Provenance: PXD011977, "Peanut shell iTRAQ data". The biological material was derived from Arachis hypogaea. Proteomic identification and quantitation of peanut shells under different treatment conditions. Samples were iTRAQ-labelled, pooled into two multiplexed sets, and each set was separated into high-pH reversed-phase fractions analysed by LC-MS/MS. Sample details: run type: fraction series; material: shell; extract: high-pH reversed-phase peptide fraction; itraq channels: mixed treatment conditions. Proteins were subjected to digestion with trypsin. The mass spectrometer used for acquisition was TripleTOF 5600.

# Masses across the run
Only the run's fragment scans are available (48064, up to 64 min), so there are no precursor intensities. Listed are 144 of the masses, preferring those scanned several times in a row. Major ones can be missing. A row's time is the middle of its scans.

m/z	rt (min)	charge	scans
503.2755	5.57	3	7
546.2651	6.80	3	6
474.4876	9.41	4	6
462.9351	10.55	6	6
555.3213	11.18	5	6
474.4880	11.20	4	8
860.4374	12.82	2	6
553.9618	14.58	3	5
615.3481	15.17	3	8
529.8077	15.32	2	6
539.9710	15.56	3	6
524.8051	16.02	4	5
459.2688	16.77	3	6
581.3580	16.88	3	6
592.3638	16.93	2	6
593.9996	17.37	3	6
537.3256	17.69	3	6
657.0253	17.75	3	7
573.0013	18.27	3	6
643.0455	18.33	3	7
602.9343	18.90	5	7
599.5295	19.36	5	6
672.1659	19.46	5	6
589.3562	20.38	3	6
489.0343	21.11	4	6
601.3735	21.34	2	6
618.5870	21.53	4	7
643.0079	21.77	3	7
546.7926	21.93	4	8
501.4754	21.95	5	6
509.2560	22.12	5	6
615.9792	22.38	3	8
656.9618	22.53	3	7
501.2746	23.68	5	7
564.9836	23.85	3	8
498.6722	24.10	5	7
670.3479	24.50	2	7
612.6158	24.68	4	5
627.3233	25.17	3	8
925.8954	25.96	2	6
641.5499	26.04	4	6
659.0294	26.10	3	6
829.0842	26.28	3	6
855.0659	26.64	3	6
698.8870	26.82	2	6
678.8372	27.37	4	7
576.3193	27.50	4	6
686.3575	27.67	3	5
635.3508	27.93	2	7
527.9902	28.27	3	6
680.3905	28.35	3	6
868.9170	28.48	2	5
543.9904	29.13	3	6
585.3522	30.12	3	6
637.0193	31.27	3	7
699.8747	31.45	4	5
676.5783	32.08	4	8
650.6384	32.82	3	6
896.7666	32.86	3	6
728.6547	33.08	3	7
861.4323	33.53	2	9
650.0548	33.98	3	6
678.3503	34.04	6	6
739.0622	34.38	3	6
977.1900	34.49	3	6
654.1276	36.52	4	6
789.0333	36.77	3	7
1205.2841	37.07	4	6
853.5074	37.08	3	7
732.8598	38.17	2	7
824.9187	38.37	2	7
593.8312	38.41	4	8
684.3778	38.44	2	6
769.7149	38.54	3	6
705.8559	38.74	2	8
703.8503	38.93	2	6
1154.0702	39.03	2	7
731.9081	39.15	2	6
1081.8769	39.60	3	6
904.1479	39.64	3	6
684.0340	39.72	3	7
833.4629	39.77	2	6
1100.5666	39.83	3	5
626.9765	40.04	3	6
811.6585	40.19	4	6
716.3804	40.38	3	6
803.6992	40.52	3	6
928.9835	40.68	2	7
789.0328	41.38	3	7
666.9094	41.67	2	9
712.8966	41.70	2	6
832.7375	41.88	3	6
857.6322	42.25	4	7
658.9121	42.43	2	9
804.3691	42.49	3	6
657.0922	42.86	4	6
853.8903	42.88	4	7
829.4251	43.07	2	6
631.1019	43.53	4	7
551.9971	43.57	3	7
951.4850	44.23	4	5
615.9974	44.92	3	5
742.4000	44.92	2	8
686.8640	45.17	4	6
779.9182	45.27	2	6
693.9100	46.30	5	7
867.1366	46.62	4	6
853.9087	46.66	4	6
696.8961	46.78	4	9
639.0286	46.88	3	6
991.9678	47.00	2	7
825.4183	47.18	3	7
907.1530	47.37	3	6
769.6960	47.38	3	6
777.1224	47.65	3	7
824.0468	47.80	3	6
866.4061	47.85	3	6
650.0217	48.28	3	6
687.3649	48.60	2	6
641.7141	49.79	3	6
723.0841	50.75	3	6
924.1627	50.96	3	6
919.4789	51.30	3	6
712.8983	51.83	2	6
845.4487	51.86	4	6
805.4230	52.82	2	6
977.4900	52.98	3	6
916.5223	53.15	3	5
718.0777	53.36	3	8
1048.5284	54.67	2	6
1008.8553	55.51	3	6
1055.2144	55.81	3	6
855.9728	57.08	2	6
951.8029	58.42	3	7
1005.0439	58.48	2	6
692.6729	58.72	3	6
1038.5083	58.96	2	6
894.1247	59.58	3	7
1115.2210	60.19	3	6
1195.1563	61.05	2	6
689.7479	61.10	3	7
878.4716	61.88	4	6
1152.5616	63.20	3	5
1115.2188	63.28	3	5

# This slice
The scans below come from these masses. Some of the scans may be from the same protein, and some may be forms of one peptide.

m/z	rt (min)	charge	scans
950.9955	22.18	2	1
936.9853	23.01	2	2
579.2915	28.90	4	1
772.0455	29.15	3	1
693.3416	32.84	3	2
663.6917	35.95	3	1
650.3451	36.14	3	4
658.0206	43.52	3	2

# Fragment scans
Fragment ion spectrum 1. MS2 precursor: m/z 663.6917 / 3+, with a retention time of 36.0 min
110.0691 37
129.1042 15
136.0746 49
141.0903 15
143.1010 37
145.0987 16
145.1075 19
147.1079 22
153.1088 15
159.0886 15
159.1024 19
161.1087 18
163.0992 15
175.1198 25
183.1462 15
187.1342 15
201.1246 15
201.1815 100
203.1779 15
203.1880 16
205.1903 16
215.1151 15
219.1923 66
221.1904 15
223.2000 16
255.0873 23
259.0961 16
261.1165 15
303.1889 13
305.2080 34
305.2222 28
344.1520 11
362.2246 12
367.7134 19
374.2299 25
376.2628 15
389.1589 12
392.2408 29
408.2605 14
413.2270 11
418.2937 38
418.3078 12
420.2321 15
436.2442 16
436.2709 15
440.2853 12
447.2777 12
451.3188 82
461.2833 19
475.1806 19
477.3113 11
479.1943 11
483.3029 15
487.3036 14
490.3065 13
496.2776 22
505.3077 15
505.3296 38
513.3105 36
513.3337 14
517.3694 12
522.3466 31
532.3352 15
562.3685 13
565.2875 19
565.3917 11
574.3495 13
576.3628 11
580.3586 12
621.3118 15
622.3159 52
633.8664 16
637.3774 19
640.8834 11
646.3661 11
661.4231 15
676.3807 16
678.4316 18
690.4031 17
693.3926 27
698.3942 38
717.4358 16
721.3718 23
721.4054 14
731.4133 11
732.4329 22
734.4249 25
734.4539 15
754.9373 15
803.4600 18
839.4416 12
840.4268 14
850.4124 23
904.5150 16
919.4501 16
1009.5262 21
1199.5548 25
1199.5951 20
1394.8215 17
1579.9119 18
Peptide: [iTRAQ8plex]-SLPEALSM[Oxidation]YYPIAGR isolated at M+1 (tentative)
From: BAHD acyltransferase (Ahy_B03g061847, A0A444ZS56), if the peptide is right
Interpreted peaks:
imm. Y 136.0746
b(2) 505.3296
y(5) 513.3105
b(1) 392.2408
y(1) 175.1198
y(6) 676.3807
y(2)-NH3 215.1151
y(7)++ 420.2321
y(7) 839.4416
b(4) 731.4133

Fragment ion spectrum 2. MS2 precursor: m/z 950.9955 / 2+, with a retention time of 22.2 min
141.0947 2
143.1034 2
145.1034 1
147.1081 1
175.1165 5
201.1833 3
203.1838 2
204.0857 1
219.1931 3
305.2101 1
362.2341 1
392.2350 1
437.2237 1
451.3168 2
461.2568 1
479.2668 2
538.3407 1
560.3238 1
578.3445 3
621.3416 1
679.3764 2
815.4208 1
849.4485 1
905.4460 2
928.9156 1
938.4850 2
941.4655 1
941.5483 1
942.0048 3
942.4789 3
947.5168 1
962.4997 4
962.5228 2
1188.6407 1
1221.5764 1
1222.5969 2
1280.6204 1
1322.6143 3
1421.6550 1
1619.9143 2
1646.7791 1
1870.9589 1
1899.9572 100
Peptide: [iTRAQ8plex]-SSVTGSDINNLAFDR isolated at M+1 (leaning)
From: PUM-HD domain-containing protein (Ahy_A08g039146, A0A445BVE3), if the peptide is right
Interpreted peaks:
p 1899.9572
y(1) 175.1165
y(8) 962.4997
y(12) 1322.6143
b(3) 578.3445
b(2) 479.2668
b(7) 938.4850
b(4) 679.3764
b(3)-H2O 560.3238
b(1) 392.2350
b(2)-H2O 461.2568
cleaved tag 305.2101
p-H2O++ 941.4655
y(11) 1221.5764
y(5) 621.3416

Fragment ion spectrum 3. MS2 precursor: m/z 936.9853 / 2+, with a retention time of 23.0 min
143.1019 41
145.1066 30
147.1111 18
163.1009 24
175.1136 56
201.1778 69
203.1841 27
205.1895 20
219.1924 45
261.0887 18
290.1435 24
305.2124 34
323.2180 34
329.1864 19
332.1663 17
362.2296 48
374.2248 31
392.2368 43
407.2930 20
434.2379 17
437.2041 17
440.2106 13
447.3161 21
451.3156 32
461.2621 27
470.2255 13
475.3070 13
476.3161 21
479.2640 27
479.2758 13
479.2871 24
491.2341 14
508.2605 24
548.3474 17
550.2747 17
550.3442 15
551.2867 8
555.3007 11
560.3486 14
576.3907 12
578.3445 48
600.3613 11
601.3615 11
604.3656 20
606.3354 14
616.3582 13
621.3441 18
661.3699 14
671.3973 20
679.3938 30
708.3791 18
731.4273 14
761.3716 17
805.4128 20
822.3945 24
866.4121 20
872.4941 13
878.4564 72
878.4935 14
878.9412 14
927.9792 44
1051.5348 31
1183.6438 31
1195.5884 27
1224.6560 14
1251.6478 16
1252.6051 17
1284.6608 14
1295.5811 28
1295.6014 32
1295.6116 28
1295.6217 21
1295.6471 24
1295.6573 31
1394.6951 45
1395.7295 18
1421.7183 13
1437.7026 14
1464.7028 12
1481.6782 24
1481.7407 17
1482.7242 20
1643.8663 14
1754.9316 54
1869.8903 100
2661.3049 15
Peptide: [iTRAQ8plex]-SSVTGSDINSLAFDR (confident)
From: a variant or close relative of PUM-HD domain-containing protein (Ahy_A08g039146, A0A445BVE3)
Interpreted peaks:
b(3) 578.3445
y(13) 1394.6951
p-H2O++ 927.9792
cleaved tag 305.2124
b(4) 679.3938
b(2)-H2O 461.2621
y(2) 290.1435
y(4) 508.2605
y(7) 822.3945
y(12) 1295.6217
y(6) 708.3791
y(5) 621.3441
y(14) 1481.7407
a(3) 550.3442
y(4)-NH3 491.2341
b(4)-H2O 661.3699
b(2) 479.2758
y(14)-NH3 1464.7028

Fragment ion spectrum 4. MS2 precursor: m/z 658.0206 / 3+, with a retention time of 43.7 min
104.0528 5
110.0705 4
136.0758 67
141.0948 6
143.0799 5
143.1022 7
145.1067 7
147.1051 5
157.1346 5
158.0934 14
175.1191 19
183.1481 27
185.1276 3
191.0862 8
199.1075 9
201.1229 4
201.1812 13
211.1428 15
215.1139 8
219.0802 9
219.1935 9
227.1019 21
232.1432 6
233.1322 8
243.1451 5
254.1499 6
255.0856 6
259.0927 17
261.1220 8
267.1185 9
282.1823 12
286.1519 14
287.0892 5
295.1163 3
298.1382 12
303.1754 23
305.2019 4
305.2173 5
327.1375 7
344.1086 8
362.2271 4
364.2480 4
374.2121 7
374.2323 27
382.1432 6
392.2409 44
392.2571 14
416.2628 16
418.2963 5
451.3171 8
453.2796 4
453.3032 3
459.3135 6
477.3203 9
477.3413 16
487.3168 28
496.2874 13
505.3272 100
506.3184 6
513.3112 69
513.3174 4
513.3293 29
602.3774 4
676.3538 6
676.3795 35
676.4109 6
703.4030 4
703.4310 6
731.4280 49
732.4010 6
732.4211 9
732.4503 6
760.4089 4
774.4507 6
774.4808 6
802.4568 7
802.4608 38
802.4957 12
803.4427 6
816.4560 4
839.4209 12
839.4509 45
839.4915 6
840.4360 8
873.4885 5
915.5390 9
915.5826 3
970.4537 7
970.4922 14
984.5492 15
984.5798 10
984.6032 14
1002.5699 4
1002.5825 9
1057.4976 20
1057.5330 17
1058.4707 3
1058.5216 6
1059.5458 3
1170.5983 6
Peptide: [iTRAQ8plex]-SLPEALSMYYPIAGR (confident)
From: BAHD acyltransferase (Ahy_B03g061847, A0A444ZS56)
Interpreted peaks:
b(2) 505.3272
imm. Y 136.0758
b(4) 731.4280
y(7) 839.4509
b(1) 392.2409
b(5) 802.4608
y(6) 676.3795
b(2)-H2O 487.3168
internal LP-CO 183.1481
y(3) 303.1754
internal PE 227.1019
y(9) 1057.4976
y(1) 175.1191
a(2) 477.3413
y(4) 416.2628
internal LP 211.1428
y(1)-NH3 158.0934
y(3)-NH3 286.1519
y(8) 970.4922
y(5)-NH3 496.2874
internal PEA 298.1382
internal PIA 282.1823
b(7)-H2O 984.5798
internal SM 219.0802
b(7) 1002.5825
internal PE-CO 199.1075
b(6) 915.5390
y(2)-NH3 215.1139
internal SM-CO 191.0862
internal YP 261.1220
a(4) 703.4310
y(2) 232.1432
y(10) 1170.5983
internal SMY 382.1432
internal AL-CO 157.1346
imm. M 104.0528
internal LS 201.1229
y(5) 513.3174
a(1) 364.2480
b(3) 602.3774
internal AL 185.1276

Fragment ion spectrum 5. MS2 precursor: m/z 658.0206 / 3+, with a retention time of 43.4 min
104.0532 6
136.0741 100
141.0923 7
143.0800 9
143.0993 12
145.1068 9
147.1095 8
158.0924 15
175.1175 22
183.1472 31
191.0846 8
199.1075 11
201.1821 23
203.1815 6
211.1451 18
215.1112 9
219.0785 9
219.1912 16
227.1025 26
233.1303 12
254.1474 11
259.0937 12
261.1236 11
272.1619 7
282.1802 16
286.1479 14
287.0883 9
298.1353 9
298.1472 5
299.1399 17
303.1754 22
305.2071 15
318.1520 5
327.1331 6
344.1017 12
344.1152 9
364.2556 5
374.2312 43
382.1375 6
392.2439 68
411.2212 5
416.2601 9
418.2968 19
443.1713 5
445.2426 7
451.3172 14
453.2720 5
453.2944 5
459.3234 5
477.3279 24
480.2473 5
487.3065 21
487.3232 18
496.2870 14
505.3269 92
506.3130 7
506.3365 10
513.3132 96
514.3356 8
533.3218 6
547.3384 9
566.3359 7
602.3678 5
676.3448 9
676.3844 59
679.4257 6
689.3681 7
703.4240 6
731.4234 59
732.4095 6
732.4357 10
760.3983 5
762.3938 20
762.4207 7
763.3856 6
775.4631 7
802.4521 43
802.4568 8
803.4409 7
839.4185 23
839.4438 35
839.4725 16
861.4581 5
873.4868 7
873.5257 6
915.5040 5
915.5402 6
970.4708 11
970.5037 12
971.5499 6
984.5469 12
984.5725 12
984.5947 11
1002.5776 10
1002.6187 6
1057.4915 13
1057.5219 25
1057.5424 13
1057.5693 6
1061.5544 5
Same precursor as scan 4 and at about the same time. Recurring here: that scan's b(7), y(1), y(3), y(4), y(5), y(6), y(7) and y(8).
Peptide: [iTRAQ8plex]-SLPEALSMYYPIAGR (confident)
From: BAHD acyltransferase (Ahy_B03g061847, A0A444ZS56)
Interpreted peaks:
imm. Y 136.0741
y(5) 513.3132
b(2) 505.3269
b(1) 392.2439
b(4) 731.4234
y(6) 676.3844
y(7) 839.4438
internal LP-CO 183.1472
internal PE 227.1025
y(9) 1057.5219
a(2) 477.3279
y(3) 303.1754
y(1) 175.1175
b(2)-H2O 487.3232
internal LP 211.1451
internal YY-CO 299.1399
internal PIA 282.1802
y(1)-NH3 158.0924
y(5)-NH3 496.2870
y(3)-NH3 286.1479
b(7)-H2O 984.5725
y(8) 970.4708
internal YP 261.1236
internal ALS-H2O 254.1474
internal PE-CO 199.1075
b(7) 1002.5776
y(4) 416.2601
internal SM 219.0785
y(2)-NH3 215.1112
internal SM-CO 191.0846
b(5) 802.4568
internal YPIA 445.2426
internal ALS 272.1619
a(4) 703.4240
internal YY 327.1331
imm. M 104.0532
b(6) 915.5402
a(1) 364.2556
internal LPEA 411.2212

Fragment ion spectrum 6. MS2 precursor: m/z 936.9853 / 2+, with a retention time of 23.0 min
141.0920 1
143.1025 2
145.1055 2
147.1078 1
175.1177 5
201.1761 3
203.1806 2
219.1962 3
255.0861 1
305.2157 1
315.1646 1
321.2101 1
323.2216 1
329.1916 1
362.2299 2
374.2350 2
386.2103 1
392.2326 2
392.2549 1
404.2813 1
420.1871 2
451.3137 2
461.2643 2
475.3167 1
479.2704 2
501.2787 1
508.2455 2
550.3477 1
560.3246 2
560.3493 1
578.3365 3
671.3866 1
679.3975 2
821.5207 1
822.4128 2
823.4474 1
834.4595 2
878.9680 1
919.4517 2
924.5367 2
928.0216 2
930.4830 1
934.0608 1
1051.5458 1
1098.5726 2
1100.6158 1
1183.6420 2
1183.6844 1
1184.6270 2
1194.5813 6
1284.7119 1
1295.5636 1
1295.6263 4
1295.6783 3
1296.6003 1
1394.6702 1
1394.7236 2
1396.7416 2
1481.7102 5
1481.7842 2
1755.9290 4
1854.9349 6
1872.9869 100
The same precursor as scan 3 and at about the same time. Recurring here: scan 3's b(2), b(3), b(4), y(7), y(12), y(13) and y(14).
Peptide: [iTRAQ8plex]-SSVTGSDINSLAFDR (confident)
From: a variant or close relative of PUM-HD domain-containing protein (Ahy_A08g039146, A0A445BVE3)
Interpreted peaks:
y(11) 1194.5813
y(14) 1481.7102
y(1) 175.1177
y(12) 1295.6263
b(3) 578.3365
y(7) 822.4128
b(2) 479.2704
b(2)-H2O 461.2643
b(3)-H2O 560.3246
b(4) 679.3975
y(4) 508.2455
y(3)-NH3 420.1871
b(8) 1051.5458
a(3) 550.3477
y(13) 1394.6702
b(6) 823.4474

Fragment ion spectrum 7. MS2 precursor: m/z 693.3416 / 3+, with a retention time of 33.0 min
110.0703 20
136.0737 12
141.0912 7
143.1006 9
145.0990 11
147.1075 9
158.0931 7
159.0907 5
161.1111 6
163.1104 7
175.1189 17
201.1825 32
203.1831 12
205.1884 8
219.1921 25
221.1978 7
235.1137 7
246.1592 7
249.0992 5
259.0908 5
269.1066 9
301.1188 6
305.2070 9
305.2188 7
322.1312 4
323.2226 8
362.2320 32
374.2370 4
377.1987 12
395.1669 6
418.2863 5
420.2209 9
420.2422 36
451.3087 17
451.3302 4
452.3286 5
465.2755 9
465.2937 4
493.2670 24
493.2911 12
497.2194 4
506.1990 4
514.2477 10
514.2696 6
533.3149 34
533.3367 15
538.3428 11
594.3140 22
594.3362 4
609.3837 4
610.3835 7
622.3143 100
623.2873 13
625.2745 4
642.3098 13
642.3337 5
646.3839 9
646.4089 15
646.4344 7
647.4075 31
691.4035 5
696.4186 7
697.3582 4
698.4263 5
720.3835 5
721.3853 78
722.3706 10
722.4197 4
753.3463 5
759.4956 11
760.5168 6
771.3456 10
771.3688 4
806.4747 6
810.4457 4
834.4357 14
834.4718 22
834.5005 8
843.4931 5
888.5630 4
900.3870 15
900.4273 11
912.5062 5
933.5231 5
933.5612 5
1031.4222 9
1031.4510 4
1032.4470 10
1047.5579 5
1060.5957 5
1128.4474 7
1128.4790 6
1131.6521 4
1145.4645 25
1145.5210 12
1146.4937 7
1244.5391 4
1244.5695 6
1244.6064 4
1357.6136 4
Peptide: [iTRAQ8plex]-GMEVLVNMEEQHMAR (confident)
From: BAHD acyltransferase (Ahy_B03g061847, A0A444ZS56)
Interpreted peaks:
b(3) 622.3143
b(4) 721.3853
b(1) 362.2320
y(9) 1145.4645
b(2) 493.2670
a(3) 594.3140
b(5) 834.4718
imm. H 110.0703
y(1) 175.1189
y(7) 900.3870
y(5) 642.3098
y(3) 377.1987
y(4) 514.2477
y(6) 771.3456
a(2) 465.2755
internal HM 269.1066
y(2) 246.1592
y(1)-NH3 158.0931
y(9)-NH3 1128.4474
internal EQH 395.1669
a(5) 806.4747
b(6) 933.5231
y(6)-H2O 753.3463
internal EE 259.0908
b(7) 1047.5579
y(5)-NH3 625.2745
y(11) 1357.6136
y(4)-NH3 497.2194
y(8) 1031.4510
y(10) 1244.5391

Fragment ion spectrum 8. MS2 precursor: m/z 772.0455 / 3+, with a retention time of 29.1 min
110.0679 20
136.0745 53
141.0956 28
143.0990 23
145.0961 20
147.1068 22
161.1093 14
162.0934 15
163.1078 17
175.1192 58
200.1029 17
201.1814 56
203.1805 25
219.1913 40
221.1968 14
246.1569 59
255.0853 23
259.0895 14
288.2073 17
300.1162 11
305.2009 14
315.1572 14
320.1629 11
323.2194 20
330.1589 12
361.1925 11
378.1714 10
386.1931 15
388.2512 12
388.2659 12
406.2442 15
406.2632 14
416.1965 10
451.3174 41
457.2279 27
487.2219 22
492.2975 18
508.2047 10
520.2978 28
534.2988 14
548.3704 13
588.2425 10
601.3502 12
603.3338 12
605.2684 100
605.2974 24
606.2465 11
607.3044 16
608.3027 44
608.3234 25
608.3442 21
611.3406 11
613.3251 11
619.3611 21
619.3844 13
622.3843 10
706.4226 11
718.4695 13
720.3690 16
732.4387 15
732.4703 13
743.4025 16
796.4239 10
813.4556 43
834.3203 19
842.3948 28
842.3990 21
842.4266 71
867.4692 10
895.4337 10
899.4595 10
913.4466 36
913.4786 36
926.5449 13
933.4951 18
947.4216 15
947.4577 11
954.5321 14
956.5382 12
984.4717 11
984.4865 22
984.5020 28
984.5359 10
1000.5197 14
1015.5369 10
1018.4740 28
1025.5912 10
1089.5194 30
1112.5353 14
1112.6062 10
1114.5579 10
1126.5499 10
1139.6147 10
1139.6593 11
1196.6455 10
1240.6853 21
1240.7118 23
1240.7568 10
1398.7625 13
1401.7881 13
Peptide: [iTRAQ8plex]-TSDYAAAQLAALNDPSMDR (confident)
From: PUM-HD domain-containing protein (Ahy_A08g039146, A0A445BVE3)
Interpreted peaks:
y(5) 605.2684
b(5) 842.4266
y(1) 175.1192
imm. Y 136.0745
b(6) 913.4466
y(10) 1089.5194
y(9) 1018.4740
b(3) 608.3234
b(7) 984.4865
y(8) 947.4216
b(1) 406.2632
b(8) 1112.5353
y(5)-NH3 588.2425
b(6)-H2O 895.4337

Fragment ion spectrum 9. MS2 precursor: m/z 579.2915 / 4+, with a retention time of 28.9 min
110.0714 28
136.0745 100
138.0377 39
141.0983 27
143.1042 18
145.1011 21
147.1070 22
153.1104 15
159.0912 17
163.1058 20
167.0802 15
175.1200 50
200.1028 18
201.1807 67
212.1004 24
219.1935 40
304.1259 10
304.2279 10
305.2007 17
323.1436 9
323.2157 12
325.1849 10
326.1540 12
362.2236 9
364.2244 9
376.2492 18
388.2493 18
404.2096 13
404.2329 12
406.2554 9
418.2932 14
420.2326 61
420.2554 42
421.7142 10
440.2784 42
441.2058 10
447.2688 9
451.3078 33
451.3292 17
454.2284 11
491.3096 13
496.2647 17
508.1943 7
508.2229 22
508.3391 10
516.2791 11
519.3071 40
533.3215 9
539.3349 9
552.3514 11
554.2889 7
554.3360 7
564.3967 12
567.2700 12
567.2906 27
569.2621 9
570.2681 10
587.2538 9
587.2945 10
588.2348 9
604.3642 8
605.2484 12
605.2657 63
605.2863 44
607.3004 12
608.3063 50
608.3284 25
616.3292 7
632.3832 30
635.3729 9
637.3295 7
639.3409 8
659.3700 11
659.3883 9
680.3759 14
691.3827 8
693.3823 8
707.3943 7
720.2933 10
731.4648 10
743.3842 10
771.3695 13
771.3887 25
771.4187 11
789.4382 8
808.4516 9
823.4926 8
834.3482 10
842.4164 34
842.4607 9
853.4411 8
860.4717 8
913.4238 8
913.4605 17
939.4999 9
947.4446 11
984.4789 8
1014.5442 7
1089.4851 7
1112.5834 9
Same neutral mass as scan 8, in a different charge state and at about the same time. The peaks in common include that scan's b(1), b(3), b(5), b(6), b(7), y(1) and y(5).
Peptide: [iTRAQ8plex]-TSDYAAAQLAALNDPSMDR (fairly confident)
From: PUM-HD domain-containing protein (Ahy_A08g039146, A0A445BVE3)
Interpreted peaks:
imm. Y 136.0745
y(5) 605.2657
y(1) 175.1200
b(5) 842.4164
b(3) 608.3284
b(4) 771.3887
y(4) 508.2229
b(6) 913.4605
a(4) 743.3842
y(7) 834.3482
y(6) 720.2933
b(1) 406.2554
y(5)-H2O 587.2538
y(5)-NH3 588.2348
b(7) 984.4789
y(10) 1089.4851

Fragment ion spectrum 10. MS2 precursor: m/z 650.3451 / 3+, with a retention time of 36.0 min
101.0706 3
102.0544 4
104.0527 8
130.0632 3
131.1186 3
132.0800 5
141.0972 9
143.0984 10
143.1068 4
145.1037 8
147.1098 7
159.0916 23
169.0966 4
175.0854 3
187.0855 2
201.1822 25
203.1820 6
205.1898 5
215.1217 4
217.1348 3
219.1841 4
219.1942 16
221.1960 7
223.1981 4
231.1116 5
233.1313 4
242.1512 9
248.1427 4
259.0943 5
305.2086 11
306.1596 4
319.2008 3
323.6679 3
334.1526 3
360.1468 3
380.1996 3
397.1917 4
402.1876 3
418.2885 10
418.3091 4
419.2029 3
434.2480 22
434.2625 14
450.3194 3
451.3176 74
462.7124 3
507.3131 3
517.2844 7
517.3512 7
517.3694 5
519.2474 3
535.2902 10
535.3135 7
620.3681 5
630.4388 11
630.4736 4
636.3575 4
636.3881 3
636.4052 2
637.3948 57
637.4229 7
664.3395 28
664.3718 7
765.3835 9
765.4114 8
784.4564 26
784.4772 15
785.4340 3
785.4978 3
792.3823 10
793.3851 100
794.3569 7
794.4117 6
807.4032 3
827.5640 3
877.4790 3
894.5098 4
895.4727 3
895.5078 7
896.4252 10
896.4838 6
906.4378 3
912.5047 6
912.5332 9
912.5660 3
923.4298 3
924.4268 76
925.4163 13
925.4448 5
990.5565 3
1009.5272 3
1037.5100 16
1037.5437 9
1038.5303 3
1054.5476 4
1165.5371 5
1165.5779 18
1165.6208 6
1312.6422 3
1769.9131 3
Peptide: [iTRAQ8plex]-ETEEMLQFWK[iTRAQ8plex] (confident)
From: Putative cinnamyl alcohol dehydrogenase (Ahy_B09g099967, A0A444XVB0)
Interpreted peaks:
b(4) 793.3851
b(5) 924.4268
y(1) 451.3176
y(2) 637.3948
b(3) 664.3395
y(3) 784.4564
imm. W 159.0916
b(1) 434.2480
b(7) 1165.5779
b(6) 1037.5100
a(5) 896.4252
y(4) 912.5332
internal LQ 242.1512
imm. M 104.0527
b(2) 535.3135
y(4)-NH3 895.5078
b(2)-H2O 517.2844
y(2)-NH3 620.3681
internal EE 259.0943
internal FW-CO 306.1596
y(4)-H2O 894.5098
a(3) 636.3575
imm. E 102.0544
y(2)++ 319.2008
b(8) 1312.6422
internal FW 334.1526
a(2) 507.3131
imm. Q 101.0706

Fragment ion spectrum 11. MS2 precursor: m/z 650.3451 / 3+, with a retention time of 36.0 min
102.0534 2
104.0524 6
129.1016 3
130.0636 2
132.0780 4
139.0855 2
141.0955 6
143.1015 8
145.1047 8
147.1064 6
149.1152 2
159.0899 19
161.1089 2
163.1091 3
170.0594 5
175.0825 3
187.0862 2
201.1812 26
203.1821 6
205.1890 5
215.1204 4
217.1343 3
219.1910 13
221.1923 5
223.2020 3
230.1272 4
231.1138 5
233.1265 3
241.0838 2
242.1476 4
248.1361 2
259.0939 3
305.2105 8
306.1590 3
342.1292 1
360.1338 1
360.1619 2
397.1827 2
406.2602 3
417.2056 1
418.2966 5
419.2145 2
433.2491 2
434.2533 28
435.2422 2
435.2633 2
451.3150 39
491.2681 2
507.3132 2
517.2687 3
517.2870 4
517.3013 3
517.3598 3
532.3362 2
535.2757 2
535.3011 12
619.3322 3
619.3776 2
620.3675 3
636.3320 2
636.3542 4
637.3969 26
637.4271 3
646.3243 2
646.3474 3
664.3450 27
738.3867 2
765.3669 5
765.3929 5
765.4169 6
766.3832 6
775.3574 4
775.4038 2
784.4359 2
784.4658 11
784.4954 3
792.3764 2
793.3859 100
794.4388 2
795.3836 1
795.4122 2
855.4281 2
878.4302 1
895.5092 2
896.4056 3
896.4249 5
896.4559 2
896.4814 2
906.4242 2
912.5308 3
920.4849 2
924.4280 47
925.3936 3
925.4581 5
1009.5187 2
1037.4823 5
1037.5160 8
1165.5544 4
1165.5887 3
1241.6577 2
Same precursor as scan 10 and at about the same time. The peaks in common include scan 10's b(4), b(5), b(6), b(7), y(1), y(2), y(3) and y(4).
Peptide: [iTRAQ8plex]-ETEEMLQFWK[iTRAQ8plex] (confident)
From: Putative cinnamyl alcohol dehydrogenase (Ahy_B09g099967, A0A444XVB0)
Interpreted peaks:
b(4) 793.3859
b(5) 924.4280
y(1) 451.3150
b(1) 434.2533
b(3) 664.3450
y(2) 637.3969
imm. W 159.0899
b(2) 535.3011
y(3) 784.4658
b(6) 1037.5160
cleaved tag 305.2105
imm. M 104.0524
a(4) 765.3929
b(7) 1165.5544
internal LQ 242.1476
b(2)-H2O 517.2870
a(3) 636.3542
internal EE 259.0939
a(1) 406.2602
y(4) 912.5308
y(2)-NH3 620.3675
b(3)-H2O 646.3243
imm. E 102.0534
y(4)-NH3 895.5092
a(2) 507.3132
internal EE-H2O 241.0838
b(5)-H2O 906.4242
a(6) 1009.5187

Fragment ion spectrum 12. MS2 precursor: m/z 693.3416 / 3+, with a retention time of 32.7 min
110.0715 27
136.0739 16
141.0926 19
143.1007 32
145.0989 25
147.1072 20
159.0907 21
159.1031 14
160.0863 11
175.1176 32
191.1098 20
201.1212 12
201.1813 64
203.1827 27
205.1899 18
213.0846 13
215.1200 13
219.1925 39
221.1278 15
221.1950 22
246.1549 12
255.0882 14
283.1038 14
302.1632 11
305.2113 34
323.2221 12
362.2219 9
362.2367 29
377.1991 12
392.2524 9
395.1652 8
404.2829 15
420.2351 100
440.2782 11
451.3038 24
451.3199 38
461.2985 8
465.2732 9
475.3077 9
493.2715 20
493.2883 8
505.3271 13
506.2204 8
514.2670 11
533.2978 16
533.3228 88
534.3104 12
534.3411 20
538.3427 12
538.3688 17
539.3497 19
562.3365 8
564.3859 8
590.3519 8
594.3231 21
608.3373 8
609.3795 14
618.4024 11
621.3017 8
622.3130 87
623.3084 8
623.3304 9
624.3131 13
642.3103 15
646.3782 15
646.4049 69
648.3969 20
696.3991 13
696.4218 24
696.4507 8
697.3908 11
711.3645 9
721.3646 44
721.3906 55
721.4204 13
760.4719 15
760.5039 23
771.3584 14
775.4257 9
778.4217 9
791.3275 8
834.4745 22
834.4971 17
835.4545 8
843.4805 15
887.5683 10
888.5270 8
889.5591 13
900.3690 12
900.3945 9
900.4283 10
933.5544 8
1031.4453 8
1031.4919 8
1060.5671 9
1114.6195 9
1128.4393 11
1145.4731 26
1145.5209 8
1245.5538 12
Same precursor as scan 7 and at about the same time. The peaks in common include scan 7's y(1), y(2), y(3), y(5), y(6), y(7), y(8) and y(9).
Peptide: [iTRAQ8plex]-GMEVLVNMEEQHMAR (confident)
From: BAHD acyltransferase (Ahy_B03g061847, A0A444ZS56)
Interpreted peaks:
b(3) 622.3130
b(4) 721.3906
cleaved tag 305.2113
y(1) 175.1176
b(1) 362.2367
imm. H 110.0715
y(9) 1145.4731
b(5) 834.4745
a(3) 594.3231
b(2) 493.2715
y(5) 642.3103
y(6) 771.3584
y(2) 246.1549
y(3) 377.1991
y(9)-NH3 1128.4393
y(7) 900.3945
a(2) 465.2732
y(8) 1031.4453
b(6) 933.5544
internal EQH 395.1652

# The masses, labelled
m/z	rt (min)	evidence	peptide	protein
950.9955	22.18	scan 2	[iTRAQ8plex]-SSVTGSDINNLAFDR isolated at M+1 (uncertain)	PUM-HD domain-containing protein (A0A445BVE3), if the peptide is right
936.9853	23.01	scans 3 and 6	[iTRAQ8plex]-SSVTGSDINSLAFDR	a variant or close relative of PUM-HD domain-containing protein (A0A445BVE3)
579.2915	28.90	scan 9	[iTRAQ8plex]-TSDYAAAQLAALNDPSMDR	PUM-HD domain-containing protein (A0A445BVE3)
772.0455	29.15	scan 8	[iTRAQ8plex]-TSDYAAAQLAALNDPSMDR	PUM-HD domain-containing protein (A0A445BVE3)
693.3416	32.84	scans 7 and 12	[iTRAQ8plex]-GMEVLVNMEEQHMAR	BAHD acyltransferase (A0A444ZS56)
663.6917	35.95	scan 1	[iTRAQ8plex]-SLPEALSM[Oxidation]YYPIAGR isolated at M+1 (uncertain)	BAHD acyltransferase (A0A444ZS56), if the peptide is right
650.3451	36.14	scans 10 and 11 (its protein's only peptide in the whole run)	[iTRAQ8plex]-ETEEMLQFWK[iTRAQ8plex]	Putative cinnamyl alcohol dehydrogenase (A0A444XVB0) (rests on one peptide)
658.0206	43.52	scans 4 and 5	[iTRAQ8plex]-SLPEALSMYYPIAGR	BAHD acyltransferase (A0A444ZS56)

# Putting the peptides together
- Scans 3, 6, 8 and 9: 2 peptides of PUM-HD domain-containing protein (Ahy_A08g039146, A0A445BVE3) or of its close relatives. Scan 2 may belong here too.
- Scans 4, 5, 7 and 12: 2 peptides of BAHD acyltransferase (Ahy_B03g061847, A0A444ZS56). These scans cover residues 62-76 and 397-411 of its 441 residues. Scan 1 may belong here too.